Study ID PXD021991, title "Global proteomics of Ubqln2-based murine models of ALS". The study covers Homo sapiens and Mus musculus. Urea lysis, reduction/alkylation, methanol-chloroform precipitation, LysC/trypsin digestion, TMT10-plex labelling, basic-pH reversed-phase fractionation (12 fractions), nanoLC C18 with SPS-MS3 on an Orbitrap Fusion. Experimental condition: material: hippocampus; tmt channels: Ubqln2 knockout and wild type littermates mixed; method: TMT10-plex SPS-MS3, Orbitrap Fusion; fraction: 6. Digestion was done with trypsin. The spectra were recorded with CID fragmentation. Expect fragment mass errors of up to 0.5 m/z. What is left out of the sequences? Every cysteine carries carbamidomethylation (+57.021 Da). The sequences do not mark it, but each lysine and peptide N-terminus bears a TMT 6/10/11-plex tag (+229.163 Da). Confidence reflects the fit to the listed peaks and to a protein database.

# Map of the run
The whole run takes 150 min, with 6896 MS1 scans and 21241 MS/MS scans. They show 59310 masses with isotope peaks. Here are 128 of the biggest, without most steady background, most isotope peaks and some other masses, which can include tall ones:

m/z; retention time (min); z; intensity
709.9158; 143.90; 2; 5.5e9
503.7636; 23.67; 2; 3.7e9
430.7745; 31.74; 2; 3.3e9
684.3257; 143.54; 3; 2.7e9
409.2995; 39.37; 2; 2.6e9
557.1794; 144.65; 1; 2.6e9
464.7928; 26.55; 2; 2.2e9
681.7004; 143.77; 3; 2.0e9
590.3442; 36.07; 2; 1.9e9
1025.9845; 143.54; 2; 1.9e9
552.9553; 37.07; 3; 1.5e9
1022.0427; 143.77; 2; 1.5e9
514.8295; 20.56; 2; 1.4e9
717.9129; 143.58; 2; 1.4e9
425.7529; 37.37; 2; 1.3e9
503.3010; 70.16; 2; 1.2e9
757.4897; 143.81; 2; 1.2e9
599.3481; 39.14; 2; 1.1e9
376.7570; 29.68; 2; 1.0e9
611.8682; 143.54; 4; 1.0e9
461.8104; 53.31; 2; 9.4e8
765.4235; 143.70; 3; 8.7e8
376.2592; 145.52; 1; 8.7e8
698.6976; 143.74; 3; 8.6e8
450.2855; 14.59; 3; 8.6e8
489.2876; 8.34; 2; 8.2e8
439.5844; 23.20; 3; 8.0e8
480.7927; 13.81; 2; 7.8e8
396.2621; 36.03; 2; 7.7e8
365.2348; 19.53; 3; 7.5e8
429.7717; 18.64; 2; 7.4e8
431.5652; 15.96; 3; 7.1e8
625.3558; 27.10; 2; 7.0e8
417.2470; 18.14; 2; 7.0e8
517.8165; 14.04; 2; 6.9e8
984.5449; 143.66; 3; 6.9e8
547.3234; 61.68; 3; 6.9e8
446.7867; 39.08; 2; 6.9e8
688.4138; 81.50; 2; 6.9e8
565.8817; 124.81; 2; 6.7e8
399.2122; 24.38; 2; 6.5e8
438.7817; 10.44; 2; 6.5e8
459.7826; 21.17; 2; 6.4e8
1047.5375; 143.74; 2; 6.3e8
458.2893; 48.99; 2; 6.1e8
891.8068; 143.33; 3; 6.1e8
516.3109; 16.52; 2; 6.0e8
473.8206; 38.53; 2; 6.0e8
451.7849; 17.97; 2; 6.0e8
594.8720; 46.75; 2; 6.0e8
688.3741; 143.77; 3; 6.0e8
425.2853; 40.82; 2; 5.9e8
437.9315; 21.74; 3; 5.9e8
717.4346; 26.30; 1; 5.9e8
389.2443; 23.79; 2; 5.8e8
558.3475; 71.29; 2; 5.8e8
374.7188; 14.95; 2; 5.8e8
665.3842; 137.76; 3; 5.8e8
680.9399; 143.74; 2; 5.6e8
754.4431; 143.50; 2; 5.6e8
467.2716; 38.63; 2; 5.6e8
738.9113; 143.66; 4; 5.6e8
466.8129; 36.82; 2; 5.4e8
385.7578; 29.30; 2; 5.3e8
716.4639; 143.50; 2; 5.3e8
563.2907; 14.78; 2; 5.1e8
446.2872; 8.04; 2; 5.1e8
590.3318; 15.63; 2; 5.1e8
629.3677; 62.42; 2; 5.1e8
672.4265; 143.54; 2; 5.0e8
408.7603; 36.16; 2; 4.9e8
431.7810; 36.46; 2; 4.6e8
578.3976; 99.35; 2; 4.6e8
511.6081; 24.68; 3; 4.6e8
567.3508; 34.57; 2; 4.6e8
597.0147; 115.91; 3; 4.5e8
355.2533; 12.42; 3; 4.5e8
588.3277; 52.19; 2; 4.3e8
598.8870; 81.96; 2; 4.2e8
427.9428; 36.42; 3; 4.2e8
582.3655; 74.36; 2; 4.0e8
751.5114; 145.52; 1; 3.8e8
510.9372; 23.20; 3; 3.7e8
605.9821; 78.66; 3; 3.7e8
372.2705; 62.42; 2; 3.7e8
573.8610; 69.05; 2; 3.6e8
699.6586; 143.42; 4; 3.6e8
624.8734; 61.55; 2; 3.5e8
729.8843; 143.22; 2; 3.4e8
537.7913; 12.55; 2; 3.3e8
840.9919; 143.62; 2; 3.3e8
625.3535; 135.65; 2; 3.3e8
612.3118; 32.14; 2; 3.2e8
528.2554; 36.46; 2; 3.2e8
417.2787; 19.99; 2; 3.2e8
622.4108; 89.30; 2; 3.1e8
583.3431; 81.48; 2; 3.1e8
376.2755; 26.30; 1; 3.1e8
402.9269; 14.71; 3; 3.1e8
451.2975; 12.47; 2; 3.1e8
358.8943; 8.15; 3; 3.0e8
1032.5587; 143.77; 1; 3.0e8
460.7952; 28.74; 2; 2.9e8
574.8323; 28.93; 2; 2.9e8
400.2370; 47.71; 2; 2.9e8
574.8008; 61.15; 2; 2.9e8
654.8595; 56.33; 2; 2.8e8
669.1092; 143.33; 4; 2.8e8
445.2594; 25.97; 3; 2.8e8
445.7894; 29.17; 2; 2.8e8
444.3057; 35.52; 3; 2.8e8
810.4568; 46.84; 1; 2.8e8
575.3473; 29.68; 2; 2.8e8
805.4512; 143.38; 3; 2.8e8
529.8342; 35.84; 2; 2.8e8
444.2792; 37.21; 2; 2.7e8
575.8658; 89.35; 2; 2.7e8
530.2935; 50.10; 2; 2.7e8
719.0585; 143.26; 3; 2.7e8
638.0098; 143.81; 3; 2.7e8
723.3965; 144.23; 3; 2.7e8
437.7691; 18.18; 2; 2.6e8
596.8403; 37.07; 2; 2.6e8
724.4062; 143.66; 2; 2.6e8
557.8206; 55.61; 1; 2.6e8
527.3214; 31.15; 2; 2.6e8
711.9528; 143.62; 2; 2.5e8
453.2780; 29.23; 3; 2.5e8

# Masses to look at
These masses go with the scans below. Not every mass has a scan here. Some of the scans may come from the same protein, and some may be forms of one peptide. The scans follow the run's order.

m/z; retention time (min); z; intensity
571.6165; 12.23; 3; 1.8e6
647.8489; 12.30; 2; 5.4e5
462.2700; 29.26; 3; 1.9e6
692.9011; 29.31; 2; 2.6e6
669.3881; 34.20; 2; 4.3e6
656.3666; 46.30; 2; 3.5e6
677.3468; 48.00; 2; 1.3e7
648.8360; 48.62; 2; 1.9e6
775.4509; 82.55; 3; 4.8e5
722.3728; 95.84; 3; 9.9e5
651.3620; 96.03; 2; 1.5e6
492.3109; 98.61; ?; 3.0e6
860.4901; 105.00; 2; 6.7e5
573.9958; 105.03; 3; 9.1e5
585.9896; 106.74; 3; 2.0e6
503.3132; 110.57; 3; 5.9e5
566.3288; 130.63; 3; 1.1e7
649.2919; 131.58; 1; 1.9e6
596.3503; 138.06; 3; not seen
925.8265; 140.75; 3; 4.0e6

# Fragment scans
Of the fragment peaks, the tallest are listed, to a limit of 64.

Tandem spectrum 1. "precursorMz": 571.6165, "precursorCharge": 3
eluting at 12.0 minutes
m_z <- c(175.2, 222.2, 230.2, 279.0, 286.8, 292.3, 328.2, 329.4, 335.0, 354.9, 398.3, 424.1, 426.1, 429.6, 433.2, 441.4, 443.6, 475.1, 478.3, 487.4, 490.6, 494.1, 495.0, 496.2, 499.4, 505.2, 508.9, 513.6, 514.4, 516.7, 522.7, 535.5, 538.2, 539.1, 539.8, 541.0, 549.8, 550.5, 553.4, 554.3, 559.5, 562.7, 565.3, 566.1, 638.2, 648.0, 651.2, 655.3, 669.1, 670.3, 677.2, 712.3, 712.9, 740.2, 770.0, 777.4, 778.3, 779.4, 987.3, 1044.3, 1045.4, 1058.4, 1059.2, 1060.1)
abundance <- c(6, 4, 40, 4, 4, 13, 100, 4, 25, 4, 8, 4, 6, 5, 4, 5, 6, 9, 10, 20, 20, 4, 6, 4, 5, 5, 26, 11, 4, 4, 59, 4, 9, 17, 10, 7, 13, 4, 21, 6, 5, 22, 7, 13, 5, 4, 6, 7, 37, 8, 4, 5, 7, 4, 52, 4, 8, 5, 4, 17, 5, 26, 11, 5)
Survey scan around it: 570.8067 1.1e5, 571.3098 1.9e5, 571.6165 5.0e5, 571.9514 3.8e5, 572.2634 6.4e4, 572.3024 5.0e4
What it could be:
1. RGPDACSAPPGGADR (0.99)
Protein: Alpha-2A adrenergic receptor (Adra2a, Q01338)
Marked peaks:
y1	175.2
b2++	222.2
b4++	328.2
y7++	335.0
b2-NH3	426.1
b6++	443.6
y5	475.1
b7-H2O++	478.3
b7++	487.4
y10++	494.1
b8-H2O++	513.6
b8++	522.7
b9-NH3++ or b9-H2O++	562.7
b4-NH3	638.2
b4	655.3
y7	669.1
y7 isotope	670.3
b13++	712.3
y8	740.2
b14++	770.0
y10	987.3
b8	1044.3
b8 isotope	1045.4
y11	1058.4
y11 isotope	1059.2

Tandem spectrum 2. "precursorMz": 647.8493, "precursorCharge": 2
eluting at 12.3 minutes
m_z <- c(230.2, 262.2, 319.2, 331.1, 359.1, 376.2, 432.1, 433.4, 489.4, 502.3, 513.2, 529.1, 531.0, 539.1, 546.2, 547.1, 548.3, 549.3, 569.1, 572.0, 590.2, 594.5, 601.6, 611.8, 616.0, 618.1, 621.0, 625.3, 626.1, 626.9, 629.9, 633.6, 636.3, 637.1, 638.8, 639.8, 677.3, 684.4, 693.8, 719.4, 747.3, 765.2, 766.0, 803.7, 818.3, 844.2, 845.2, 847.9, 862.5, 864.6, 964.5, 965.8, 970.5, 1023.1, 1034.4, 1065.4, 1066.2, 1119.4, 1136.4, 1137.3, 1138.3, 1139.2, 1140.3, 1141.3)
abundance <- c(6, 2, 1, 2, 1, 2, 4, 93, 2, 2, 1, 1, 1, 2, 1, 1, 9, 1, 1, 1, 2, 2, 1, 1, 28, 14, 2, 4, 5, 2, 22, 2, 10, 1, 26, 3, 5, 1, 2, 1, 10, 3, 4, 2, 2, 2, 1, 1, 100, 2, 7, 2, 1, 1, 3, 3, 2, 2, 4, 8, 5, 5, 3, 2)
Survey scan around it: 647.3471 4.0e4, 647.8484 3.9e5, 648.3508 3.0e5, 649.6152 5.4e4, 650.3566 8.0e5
What it could be:
1. TTGEEN(+0.98)GK (0.99)
Protein: a variant or close relative of Dynamin-1-like protein (Dnm1l, Q8K1M6)
Marked peaks:
b1	331.1
y1	376.2
y2	433.4
y3	548.3
y3 isotope	549.3
b4	618.1
precursor-H2O++	638.8
y4	677.3
b5	747.3
b6-H2O	844.2
b6-H2O isotope	845.2
b6	862.5
y7	964.5

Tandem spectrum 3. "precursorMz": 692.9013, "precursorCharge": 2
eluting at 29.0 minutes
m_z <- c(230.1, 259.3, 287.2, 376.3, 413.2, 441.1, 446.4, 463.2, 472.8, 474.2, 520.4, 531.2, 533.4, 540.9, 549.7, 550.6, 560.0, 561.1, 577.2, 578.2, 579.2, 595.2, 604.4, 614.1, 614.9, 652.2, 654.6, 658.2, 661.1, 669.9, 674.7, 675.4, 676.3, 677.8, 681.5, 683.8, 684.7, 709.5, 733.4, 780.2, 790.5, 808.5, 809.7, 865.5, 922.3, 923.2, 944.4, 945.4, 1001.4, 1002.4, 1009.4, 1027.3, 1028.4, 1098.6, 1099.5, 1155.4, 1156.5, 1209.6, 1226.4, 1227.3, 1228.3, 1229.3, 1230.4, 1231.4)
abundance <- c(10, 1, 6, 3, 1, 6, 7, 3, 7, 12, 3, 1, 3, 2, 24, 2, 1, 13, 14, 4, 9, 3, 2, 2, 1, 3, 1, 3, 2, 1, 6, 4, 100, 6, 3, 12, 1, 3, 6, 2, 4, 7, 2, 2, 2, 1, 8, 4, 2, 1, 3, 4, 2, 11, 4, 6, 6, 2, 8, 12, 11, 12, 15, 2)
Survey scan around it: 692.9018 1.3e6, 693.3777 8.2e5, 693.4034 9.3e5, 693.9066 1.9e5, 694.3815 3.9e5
What it could be:
1. GPGPGGGVGGSK (0.99)
Protein: Arf-GAP domain and FG repeat-containing protein 2 (Agfg2, Q80WC7)
Marked peaks:
b1	287.2
y1	376.3
b3	441.1
y2	463.2
y9++	472.8
y11++	549.7
y4 or b5-H2O	577.2
b5	595.2
b6	652.2
y5-H2O	658.2
y5	676.3
precursor-H2O++	683.8
b7	709.5
y6	733.4
b8	808.5
b8 isotope	809.7
b9	865.5
b10	922.3
b10 isotope	923.2
y9	944.4
y9 isotope	945.4
b11	1009.4
y11	1098.6
y11 isotope	1099.5

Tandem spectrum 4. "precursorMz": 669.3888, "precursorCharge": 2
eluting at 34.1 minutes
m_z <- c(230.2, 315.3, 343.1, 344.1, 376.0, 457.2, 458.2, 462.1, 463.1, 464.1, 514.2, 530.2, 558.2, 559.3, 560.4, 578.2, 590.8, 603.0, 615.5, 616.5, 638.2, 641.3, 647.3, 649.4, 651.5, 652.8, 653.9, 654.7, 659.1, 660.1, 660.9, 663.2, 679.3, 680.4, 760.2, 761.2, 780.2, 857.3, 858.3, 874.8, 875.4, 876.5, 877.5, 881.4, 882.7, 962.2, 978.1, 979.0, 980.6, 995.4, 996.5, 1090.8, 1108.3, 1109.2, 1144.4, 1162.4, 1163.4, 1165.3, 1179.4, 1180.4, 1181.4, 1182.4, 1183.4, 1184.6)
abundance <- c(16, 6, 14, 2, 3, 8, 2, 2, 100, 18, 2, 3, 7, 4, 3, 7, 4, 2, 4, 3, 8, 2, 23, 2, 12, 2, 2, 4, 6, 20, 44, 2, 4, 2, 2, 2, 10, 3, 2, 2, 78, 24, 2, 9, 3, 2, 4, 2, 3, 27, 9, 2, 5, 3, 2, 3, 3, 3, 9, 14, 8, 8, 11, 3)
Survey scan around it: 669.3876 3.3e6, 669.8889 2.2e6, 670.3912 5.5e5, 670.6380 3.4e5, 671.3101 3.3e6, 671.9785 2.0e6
What it could be:
1. INTTTDSK (0.99)
Protein: Tyrosine-protein kinase ABL2 (Abl2, Q4JIM5)
Marked peaks:
a1	315.3
b1	343.1
y1	376.0
b2	457.2
b2 isotope	458.2
y2	463.1
y2 isotope	464.1
a3	530.2
b3	558.2
y3	578.2
b4-H2O	641.3
b4	659.1
precursor-H2O++	660.1
y4	679.3
b5	760.2
y5	780.2
b6-H2O	857.3
b6	875.4
b6 isotope	876.5
y6	881.4
y7	995.4
y7 isotope	996.5

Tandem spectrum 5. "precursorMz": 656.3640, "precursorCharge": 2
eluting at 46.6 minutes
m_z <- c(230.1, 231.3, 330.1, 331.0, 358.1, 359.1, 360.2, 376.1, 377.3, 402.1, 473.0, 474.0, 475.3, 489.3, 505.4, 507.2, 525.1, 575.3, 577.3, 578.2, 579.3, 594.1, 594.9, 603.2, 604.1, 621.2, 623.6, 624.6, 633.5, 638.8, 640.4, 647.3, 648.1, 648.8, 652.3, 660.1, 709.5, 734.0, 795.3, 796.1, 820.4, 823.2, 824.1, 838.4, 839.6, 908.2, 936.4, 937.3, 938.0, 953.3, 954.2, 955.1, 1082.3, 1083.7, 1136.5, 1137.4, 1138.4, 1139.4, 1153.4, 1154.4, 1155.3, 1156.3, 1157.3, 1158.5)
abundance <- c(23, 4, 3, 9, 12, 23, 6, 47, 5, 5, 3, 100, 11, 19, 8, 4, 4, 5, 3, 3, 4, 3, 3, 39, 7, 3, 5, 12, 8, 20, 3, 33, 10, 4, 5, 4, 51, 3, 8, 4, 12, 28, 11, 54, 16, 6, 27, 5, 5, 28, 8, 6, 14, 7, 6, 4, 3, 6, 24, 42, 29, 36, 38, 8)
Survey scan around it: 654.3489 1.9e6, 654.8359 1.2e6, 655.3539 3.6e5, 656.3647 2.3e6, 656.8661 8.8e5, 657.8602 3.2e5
What it could be:
1. EDEGYIK (0.99)
Protein: Potassium voltage-gated channel subfamily A member 2 (Kcna2, P63141)
Marked peaks:
a1	331.0
y1-H2O	358.1
b1	359.1
b1 isotope	360.2
y1	376.1
y1 isotope	377.3
b2	474.0
y2	489.3
b3	603.2
b3 isotope	604.1
precursor-H2O++	647.3
y3	652.3
b4	660.1
y4	709.5
a5	795.3
y5-H2O	820.4
b5	823.2
b5 isotope	824.1
y5	838.4
y5 isotope	839.6
b6	936.4
b6 isotope	937.3
y6	953.3
y6 isotope	954.2

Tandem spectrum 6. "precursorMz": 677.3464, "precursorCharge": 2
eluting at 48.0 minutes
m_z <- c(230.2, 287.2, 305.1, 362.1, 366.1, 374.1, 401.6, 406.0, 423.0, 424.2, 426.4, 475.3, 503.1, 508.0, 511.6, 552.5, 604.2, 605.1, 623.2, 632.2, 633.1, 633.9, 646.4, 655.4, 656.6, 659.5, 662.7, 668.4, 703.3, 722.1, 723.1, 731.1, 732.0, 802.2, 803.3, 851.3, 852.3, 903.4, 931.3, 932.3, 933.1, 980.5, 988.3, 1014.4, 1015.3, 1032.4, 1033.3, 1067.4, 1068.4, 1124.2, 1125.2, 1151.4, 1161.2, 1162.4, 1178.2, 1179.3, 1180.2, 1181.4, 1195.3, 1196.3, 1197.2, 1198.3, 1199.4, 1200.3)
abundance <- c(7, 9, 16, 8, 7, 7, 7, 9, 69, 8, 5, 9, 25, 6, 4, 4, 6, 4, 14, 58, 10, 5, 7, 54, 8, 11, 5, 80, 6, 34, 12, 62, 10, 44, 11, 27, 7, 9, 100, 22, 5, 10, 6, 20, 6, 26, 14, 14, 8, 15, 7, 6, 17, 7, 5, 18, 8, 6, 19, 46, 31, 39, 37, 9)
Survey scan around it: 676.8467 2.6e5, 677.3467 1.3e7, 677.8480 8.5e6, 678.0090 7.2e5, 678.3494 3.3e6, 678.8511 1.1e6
What it could be:
1. GSEEVAETFR (0.99)
Protein: Branched-chain-amino-acid aminotransferase, cytosolic (Bcat1, P24288)
Marked peaks:
b1	287.2
y2-NH3	305.1
b2	374.1
y3-NH3	406.0
y3	423.0
b3	503.1
a4	604.2
y5	623.2
b4	632.2
b4 isotope	633.1
precursor-H2O++	668.4
a5	703.3
y6	722.1
y6 isotope	723.1
b5	731.1
b5 isotope	732.0
b6	802.2
b6 isotope	803.3
y7	851.3
y7 isotope	852.3
b7	931.3
b7 isotope	932.3
y8	980.5
b8-H2O	1014.4
b8-H2O isotope	1015.3
b8	1032.4
b8 isotope	1033.3
y9	1067.4
y9 isotope	1068.4
a9	1151.4
b9	1179.3
b9 isotope	1180.2

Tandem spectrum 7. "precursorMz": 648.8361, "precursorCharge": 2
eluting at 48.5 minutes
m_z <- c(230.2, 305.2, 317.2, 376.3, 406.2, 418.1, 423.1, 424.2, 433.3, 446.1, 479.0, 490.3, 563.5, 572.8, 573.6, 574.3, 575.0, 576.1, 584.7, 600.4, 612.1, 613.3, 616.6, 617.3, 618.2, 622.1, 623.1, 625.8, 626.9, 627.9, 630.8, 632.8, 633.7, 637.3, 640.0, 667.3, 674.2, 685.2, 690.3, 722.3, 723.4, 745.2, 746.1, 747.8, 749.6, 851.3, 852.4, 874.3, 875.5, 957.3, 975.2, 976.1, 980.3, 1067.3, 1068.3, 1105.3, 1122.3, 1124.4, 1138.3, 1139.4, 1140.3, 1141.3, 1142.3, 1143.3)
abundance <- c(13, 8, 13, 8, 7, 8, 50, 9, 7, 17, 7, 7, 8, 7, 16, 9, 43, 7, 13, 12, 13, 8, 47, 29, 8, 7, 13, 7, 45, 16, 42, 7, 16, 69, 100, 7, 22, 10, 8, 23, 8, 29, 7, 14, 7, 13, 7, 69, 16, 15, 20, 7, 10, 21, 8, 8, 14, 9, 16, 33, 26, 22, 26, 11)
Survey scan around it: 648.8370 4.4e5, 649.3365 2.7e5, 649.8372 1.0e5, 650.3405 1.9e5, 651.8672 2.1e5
Against scan 6, the neutral mass is about 57.02 Da lighter. Recurring here: that scan's y3, y5, y6, y7 and y8. Shifted by that mass: that scan's b2 to 317.2 (b1 here), b3 to 446.1 (b2 here), b4 to 575.0 (b3 here), b5 to 674.2 (b4 here), b6 to 745.2 (b5 here).
What it could be:
1. SEEVAETFR (0.99)
Protein: Branched-chain-amino-acid aminotransferase, cytosolic (Bcat1, P24288)
Marked peaks:
y2-NH3	305.2
b1	317.2
y3-NH3	406.2
a2	418.1
y3	423.1
y3 isotope	424.2
b2	446.1
b3	575.0
b3 isotope	576.1
y5	623.1
precursor-H2O++	640.0
b4	674.2
y6	722.3
y6 isotope	723.4
b5	745.2
b5 isotope	746.1
y7	851.3
y7 isotope	852.4
b6	874.3
b6 isotope	875.5
b7-H2O	957.3
b7	975.2
b7 isotope	976.1
y8	980.3
b8	1122.3

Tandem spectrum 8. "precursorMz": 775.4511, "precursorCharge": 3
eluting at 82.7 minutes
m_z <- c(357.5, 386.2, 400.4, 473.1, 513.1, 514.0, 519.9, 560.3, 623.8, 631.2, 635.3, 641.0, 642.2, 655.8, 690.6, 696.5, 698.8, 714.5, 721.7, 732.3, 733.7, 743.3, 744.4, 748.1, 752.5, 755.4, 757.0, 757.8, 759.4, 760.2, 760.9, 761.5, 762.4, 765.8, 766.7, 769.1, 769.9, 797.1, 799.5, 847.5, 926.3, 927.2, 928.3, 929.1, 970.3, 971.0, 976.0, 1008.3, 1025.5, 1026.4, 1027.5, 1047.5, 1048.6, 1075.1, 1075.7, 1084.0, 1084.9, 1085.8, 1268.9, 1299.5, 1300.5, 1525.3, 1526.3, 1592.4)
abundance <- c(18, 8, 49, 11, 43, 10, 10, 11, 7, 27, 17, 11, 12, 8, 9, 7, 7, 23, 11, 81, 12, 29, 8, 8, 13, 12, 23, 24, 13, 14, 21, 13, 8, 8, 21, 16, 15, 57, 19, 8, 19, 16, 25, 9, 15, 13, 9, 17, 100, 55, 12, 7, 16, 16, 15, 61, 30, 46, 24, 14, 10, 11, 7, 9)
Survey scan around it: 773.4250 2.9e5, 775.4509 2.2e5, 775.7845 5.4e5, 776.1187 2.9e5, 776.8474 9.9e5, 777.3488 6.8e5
What it could be:
1. GSVSATPVQGSVPEGKPIR (0.99)
Protein: Arf-GAP domain and FG repeat-containing protein 2 (Agfg2, Q80WC7)
Marked peaks:
y5++	400.4
b3	473.1
y7++	513.1
b9-H2O++	519.9
b4	560.3
b5	631.2
y10++	635.3
b6	732.3
y12++	748.1
y13++	797.1
y5	799.5
y14++	847.5
y16++	926.3
y6 or b8	928.3
b16++	970.3
y17++	976.0
y7-NH3	1008.3
y7	1025.5
y7 isotope	1026.4
b18++	1075.7
b12	1299.5
b12 isotope	1300.5

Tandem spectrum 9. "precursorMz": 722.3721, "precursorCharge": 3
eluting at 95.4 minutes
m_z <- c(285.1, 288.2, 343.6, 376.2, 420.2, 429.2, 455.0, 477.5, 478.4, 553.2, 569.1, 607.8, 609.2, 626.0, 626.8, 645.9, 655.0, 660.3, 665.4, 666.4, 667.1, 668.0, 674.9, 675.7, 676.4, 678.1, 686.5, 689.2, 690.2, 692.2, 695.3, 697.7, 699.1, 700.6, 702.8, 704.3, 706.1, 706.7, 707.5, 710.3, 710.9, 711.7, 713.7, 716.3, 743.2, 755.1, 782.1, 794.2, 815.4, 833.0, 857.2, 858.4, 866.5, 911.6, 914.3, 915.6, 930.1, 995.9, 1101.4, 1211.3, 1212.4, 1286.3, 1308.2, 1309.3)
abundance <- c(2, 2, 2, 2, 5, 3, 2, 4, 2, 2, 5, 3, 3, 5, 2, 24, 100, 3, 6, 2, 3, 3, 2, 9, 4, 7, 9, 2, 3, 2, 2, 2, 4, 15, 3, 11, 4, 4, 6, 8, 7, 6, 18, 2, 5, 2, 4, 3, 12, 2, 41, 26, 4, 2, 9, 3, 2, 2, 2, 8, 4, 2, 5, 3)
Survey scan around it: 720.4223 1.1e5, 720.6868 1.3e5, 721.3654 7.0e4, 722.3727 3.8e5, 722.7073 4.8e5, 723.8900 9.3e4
What it could be:
1. GNPASSNPPAEVDPDTVLR (0.99)
Protein: Polymerase delta-interacting protein 3 (Poldip3, Q8BG81)
Marked peaks:
y2	288.2
b4	569.1
y12-H2O++	645.9
y12++	655.0
b12++	675.7
b6	743.2
y7	815.4
b7	857.2
y8	914.3
b18++	995.9

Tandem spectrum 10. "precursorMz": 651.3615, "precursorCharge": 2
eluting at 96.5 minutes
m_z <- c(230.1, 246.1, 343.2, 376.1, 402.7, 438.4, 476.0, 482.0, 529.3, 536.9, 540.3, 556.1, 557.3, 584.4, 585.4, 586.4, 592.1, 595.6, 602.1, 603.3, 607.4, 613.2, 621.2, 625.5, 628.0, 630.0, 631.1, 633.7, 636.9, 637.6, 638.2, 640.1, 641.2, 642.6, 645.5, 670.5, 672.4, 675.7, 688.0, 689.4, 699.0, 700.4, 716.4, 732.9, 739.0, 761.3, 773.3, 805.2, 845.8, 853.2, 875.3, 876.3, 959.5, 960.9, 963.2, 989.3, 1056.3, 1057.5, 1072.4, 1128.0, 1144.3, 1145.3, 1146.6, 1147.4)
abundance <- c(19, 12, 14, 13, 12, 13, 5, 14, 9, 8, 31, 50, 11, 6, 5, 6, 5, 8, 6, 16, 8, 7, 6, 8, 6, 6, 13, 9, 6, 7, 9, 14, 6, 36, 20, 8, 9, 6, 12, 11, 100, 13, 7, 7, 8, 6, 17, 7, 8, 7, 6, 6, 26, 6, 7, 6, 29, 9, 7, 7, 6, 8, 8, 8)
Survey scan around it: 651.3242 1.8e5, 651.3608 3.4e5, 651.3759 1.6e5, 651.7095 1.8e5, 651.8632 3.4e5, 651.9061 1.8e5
What it could be:
1. LWGLGGGGEAR (0.99)
Protein: Oxidation resistance protein 1 (Oxr1, E9Q0A7)
Marked peaks:
y2	246.1
b1	343.2
b2	529.3
b3	586.4
y7	603.3
precursor-H2O++	642.6
b4	699.0
y8	716.4
y9	773.3
y10	959.5
b9	1056.3
b9 isotope	1057.5

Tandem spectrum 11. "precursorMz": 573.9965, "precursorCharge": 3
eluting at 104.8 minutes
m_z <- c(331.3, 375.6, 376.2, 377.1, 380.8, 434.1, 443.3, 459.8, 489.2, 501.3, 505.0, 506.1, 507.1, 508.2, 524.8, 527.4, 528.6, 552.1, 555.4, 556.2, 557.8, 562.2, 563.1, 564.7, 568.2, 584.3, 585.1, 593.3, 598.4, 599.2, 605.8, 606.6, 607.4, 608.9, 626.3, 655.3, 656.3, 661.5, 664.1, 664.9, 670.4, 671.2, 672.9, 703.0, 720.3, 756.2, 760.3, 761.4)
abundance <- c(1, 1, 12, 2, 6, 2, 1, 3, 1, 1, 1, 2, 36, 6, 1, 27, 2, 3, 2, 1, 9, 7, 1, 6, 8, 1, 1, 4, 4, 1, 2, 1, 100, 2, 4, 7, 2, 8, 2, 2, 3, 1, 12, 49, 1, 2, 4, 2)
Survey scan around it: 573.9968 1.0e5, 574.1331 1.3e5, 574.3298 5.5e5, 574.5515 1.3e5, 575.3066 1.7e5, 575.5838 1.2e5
What it could be:
1. NVLVTEDNVMK (0.99)
Protein: Fibroblast growth factor receptor 3 (Fgfr3, Q61851) (or a close relative)
Marked peaks:
y1	376.2
y1 isotope	377.1
y2	507.1
y2 isotope	508.2
b8++	557.8
precursor-H2O+++	568.2
b9++	607.4
b4	655.3
b4 isotope	656.3
b10++	672.9

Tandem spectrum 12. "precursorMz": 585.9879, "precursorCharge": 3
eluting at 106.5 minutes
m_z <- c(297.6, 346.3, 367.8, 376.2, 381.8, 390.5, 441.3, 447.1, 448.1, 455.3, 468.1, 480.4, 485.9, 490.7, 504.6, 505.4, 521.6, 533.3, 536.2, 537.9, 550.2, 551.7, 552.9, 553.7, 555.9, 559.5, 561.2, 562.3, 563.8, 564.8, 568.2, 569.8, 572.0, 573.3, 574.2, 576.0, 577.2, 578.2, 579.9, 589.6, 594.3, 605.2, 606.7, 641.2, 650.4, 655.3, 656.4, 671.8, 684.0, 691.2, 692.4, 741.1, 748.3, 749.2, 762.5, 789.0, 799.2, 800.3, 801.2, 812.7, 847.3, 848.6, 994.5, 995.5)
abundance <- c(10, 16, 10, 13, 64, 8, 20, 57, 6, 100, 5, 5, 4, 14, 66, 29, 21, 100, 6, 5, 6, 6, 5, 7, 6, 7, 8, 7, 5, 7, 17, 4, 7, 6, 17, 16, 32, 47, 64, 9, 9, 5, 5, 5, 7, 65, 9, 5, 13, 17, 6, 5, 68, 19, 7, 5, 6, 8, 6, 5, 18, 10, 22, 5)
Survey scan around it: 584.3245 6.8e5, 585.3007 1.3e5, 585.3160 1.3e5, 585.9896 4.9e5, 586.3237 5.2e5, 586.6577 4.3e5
What it could be:
1. IHNPAFVGIMGNTR (0.99)
Protein: Isoform 5 of C2 domain-containing protein 5 (C2CD5, Q86YS7-5, Homo sapiens) (or a close relative)
Marked peaks:
b3++	297.6
b4++ or y6++	346.3
b5++	381.8
y4	447.1
y4 isotope	448.1
b6++	455.3
b2	480.4
b7++	504.6
y10++ or b8++	533.3
y5-NH3	561.2
b3-NH3	577.2
y5	578.2
precursor-H2O+++	579.9
b9++	589.6
b3	594.3
b10++	655.3
b11++	684.0
y6 or b4	691.2
y7	748.3
y7 isotope	749.2
b5	762.5
y8	847.3
y9	994.5
y9 isotope	995.5

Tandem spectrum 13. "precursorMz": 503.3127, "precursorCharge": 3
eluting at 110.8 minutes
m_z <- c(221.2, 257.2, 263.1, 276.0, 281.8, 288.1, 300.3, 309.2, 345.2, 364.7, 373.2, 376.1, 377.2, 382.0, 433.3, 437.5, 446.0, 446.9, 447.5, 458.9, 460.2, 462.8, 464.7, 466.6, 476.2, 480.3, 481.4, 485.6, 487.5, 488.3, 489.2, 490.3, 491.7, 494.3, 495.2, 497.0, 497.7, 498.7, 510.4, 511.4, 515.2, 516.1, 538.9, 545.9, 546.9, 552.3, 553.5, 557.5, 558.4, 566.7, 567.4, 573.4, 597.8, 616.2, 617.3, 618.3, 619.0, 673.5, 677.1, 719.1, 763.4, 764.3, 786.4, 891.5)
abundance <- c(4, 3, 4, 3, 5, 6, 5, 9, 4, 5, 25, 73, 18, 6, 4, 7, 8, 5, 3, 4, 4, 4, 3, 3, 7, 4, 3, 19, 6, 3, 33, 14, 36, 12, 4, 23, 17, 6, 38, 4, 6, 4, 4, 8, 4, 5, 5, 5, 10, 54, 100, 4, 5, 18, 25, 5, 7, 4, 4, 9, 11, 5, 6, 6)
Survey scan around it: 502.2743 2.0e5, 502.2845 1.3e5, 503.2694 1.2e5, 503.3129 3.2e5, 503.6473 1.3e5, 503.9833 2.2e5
What it could be:
1. TALTFQQIK (0.99)
Protein: Carbohydrate sulfotransferase 2 (Chst2, Q80WV3)
Marked peaks:
y4++ or b5-H2O++	373.2
y1	376.1
y1 isotope	377.2
b6++	446.0
y2	489.2
y2 isotope	490.3
b7++	510.4
b3	515.2
b8++	566.7
b4	616.2
y3	617.3
y3 isotope	618.3
b5	763.4
b5 isotope	764.3
b6	891.5

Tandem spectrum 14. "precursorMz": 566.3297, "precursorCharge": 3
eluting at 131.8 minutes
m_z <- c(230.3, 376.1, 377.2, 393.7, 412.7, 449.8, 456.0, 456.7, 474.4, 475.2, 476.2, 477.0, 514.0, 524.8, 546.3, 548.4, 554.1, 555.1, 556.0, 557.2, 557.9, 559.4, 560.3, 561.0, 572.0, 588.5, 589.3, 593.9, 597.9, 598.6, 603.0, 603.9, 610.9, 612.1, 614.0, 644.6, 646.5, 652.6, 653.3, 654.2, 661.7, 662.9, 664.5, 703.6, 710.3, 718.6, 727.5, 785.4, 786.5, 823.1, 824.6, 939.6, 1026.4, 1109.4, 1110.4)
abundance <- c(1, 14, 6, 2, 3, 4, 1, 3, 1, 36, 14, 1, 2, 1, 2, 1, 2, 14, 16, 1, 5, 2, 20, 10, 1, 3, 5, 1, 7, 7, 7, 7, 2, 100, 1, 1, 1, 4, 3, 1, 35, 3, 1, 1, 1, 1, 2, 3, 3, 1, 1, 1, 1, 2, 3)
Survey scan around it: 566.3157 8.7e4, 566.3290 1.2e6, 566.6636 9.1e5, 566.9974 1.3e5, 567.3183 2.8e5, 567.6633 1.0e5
What it could be: unidentified

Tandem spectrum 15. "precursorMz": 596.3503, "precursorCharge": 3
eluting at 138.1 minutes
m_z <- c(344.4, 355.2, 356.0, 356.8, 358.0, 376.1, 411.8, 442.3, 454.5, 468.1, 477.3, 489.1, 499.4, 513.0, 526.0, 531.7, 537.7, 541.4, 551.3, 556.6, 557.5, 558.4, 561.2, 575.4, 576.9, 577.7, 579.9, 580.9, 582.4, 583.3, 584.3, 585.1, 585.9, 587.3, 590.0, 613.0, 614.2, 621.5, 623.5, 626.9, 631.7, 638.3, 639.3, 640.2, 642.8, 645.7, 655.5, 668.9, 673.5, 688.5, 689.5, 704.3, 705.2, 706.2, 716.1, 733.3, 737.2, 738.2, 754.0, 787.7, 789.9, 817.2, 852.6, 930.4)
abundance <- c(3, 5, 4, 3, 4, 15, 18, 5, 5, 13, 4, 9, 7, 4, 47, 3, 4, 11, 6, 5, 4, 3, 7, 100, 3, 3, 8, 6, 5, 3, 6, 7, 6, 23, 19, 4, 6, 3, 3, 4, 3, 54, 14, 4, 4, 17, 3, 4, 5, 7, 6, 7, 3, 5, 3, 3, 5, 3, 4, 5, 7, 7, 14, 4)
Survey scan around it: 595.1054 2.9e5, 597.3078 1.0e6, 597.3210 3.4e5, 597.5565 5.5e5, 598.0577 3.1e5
What it could be:
1. GHAVN(+0.98)LLDVPVPVAR (0.90)
Protein: Dynamin-1-like protein (Dnm1l, Q8K1M6)
Marked peaks:
b6++	411.8
y4	442.3
b7++	468.1
b8++	526.0
y5	541.4
b9++	575.4
y6	638.3
y6 isotope	639.3
y8	852.6

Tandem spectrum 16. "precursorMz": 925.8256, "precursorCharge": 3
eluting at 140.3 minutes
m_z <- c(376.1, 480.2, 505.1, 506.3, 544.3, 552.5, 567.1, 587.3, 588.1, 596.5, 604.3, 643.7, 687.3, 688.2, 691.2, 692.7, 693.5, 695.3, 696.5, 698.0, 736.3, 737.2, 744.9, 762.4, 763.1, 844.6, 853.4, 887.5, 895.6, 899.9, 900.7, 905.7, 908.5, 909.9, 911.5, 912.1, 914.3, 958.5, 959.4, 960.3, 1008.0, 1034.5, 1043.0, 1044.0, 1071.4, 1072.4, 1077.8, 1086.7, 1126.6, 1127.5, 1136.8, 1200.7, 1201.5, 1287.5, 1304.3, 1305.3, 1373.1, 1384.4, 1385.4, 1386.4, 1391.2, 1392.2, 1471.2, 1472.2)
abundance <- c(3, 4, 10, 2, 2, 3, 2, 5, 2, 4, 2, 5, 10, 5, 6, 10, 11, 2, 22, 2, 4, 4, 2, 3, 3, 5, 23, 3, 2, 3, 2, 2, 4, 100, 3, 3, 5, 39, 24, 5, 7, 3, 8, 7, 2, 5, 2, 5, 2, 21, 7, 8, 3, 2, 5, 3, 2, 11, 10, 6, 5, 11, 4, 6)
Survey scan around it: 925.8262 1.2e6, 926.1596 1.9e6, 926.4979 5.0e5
What it could be:
1. AEHICTYSLSPSELPVASVEK (0.99)
Protein: Reticulon-3 (Rtn3, Q9ES97)
Marked peaks:
y1	376.1
y2	505.1
y2 isotope	506.3
b3	567.1
y3	604.3
b10-H2O++	687.3
y4	691.2
y11++	692.7
b10++	696.5
b11++	744.9
y5	762.4
b13++	853.4
b14++	909.9
y7	958.5
y7 isotope	959.4
b17++	1043.0
y8	1071.4
b19-H2O++ or b19-NH3++	1127.5
y11	1384.4
y11 isotope	1385.4

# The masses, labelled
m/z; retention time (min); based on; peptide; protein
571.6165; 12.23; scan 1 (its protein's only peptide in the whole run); RGPDACSAPPGGADR; Adra2a (rests on one peptide)
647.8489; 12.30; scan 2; TTGEEN(+0.98)GK; a variant or close relative of Dnm1l
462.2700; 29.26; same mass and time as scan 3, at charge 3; GPGPGGGVGGSK; Agfg2
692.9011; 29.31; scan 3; GPGPGGGVGGSK; Agfg2
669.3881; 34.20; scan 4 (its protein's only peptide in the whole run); INTTTDSK; Abl2 (rests on one peptide)
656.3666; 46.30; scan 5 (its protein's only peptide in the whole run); EDEGYIK; Kcna2 (rests on one peptide)
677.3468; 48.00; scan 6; GSEEVAETFR; Bcat1
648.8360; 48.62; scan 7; SEEVAETFR; Bcat1
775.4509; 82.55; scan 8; GSVSATPVQGSVPEGKPIR; Agfg2
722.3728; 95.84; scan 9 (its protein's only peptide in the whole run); GNPASSNPPAEVDPDTVLR; Poldip3 (rests on one peptide)
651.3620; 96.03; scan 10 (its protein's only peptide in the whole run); LWGLGGGGEAR; Oxr1 (rests on one peptide)
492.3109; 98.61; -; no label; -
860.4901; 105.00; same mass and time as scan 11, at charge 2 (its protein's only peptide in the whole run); NVLVTEDNVMK; Fgfr3 (or a close relative) (rests on one peptide)
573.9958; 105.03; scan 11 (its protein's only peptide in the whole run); NVLVTEDNVMK; Fgfr3 (or a close relative) (rests on one peptide)
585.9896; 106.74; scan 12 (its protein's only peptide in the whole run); IHNPAFVGIMGNTR; C2CD5 (or a close relative) (rests on one peptide)
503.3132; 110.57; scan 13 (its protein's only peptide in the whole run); TALTFQQIK; Chst2 (rests on one peptide)
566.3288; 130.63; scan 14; no label; -
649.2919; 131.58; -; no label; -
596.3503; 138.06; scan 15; GHAVN(+0.98)LLDVPVPVAR; Dnm1l
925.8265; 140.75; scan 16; AEHICTYSLSPSELPVASVEK; Rtn3

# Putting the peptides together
- Scans 2 and 15: 2 peptides of Dynamin-1-like protein (Dnm1l, Q8K1M6) or of its close relatives.
- Scans 3 and 8: 2 peptides of Arf-GAP domain and FG repeat-containing protein 2 (Agfg2, Q80WC7). These scans cover residues 8-19 and 159-177 of its 479 residues.
- Scans 6 and 7: 2 peptides of Branched-chain-amino-acid aminotransferase, cytosolic (Bcat1, P24288). These scans cover residues 17-26 of its 386 residues.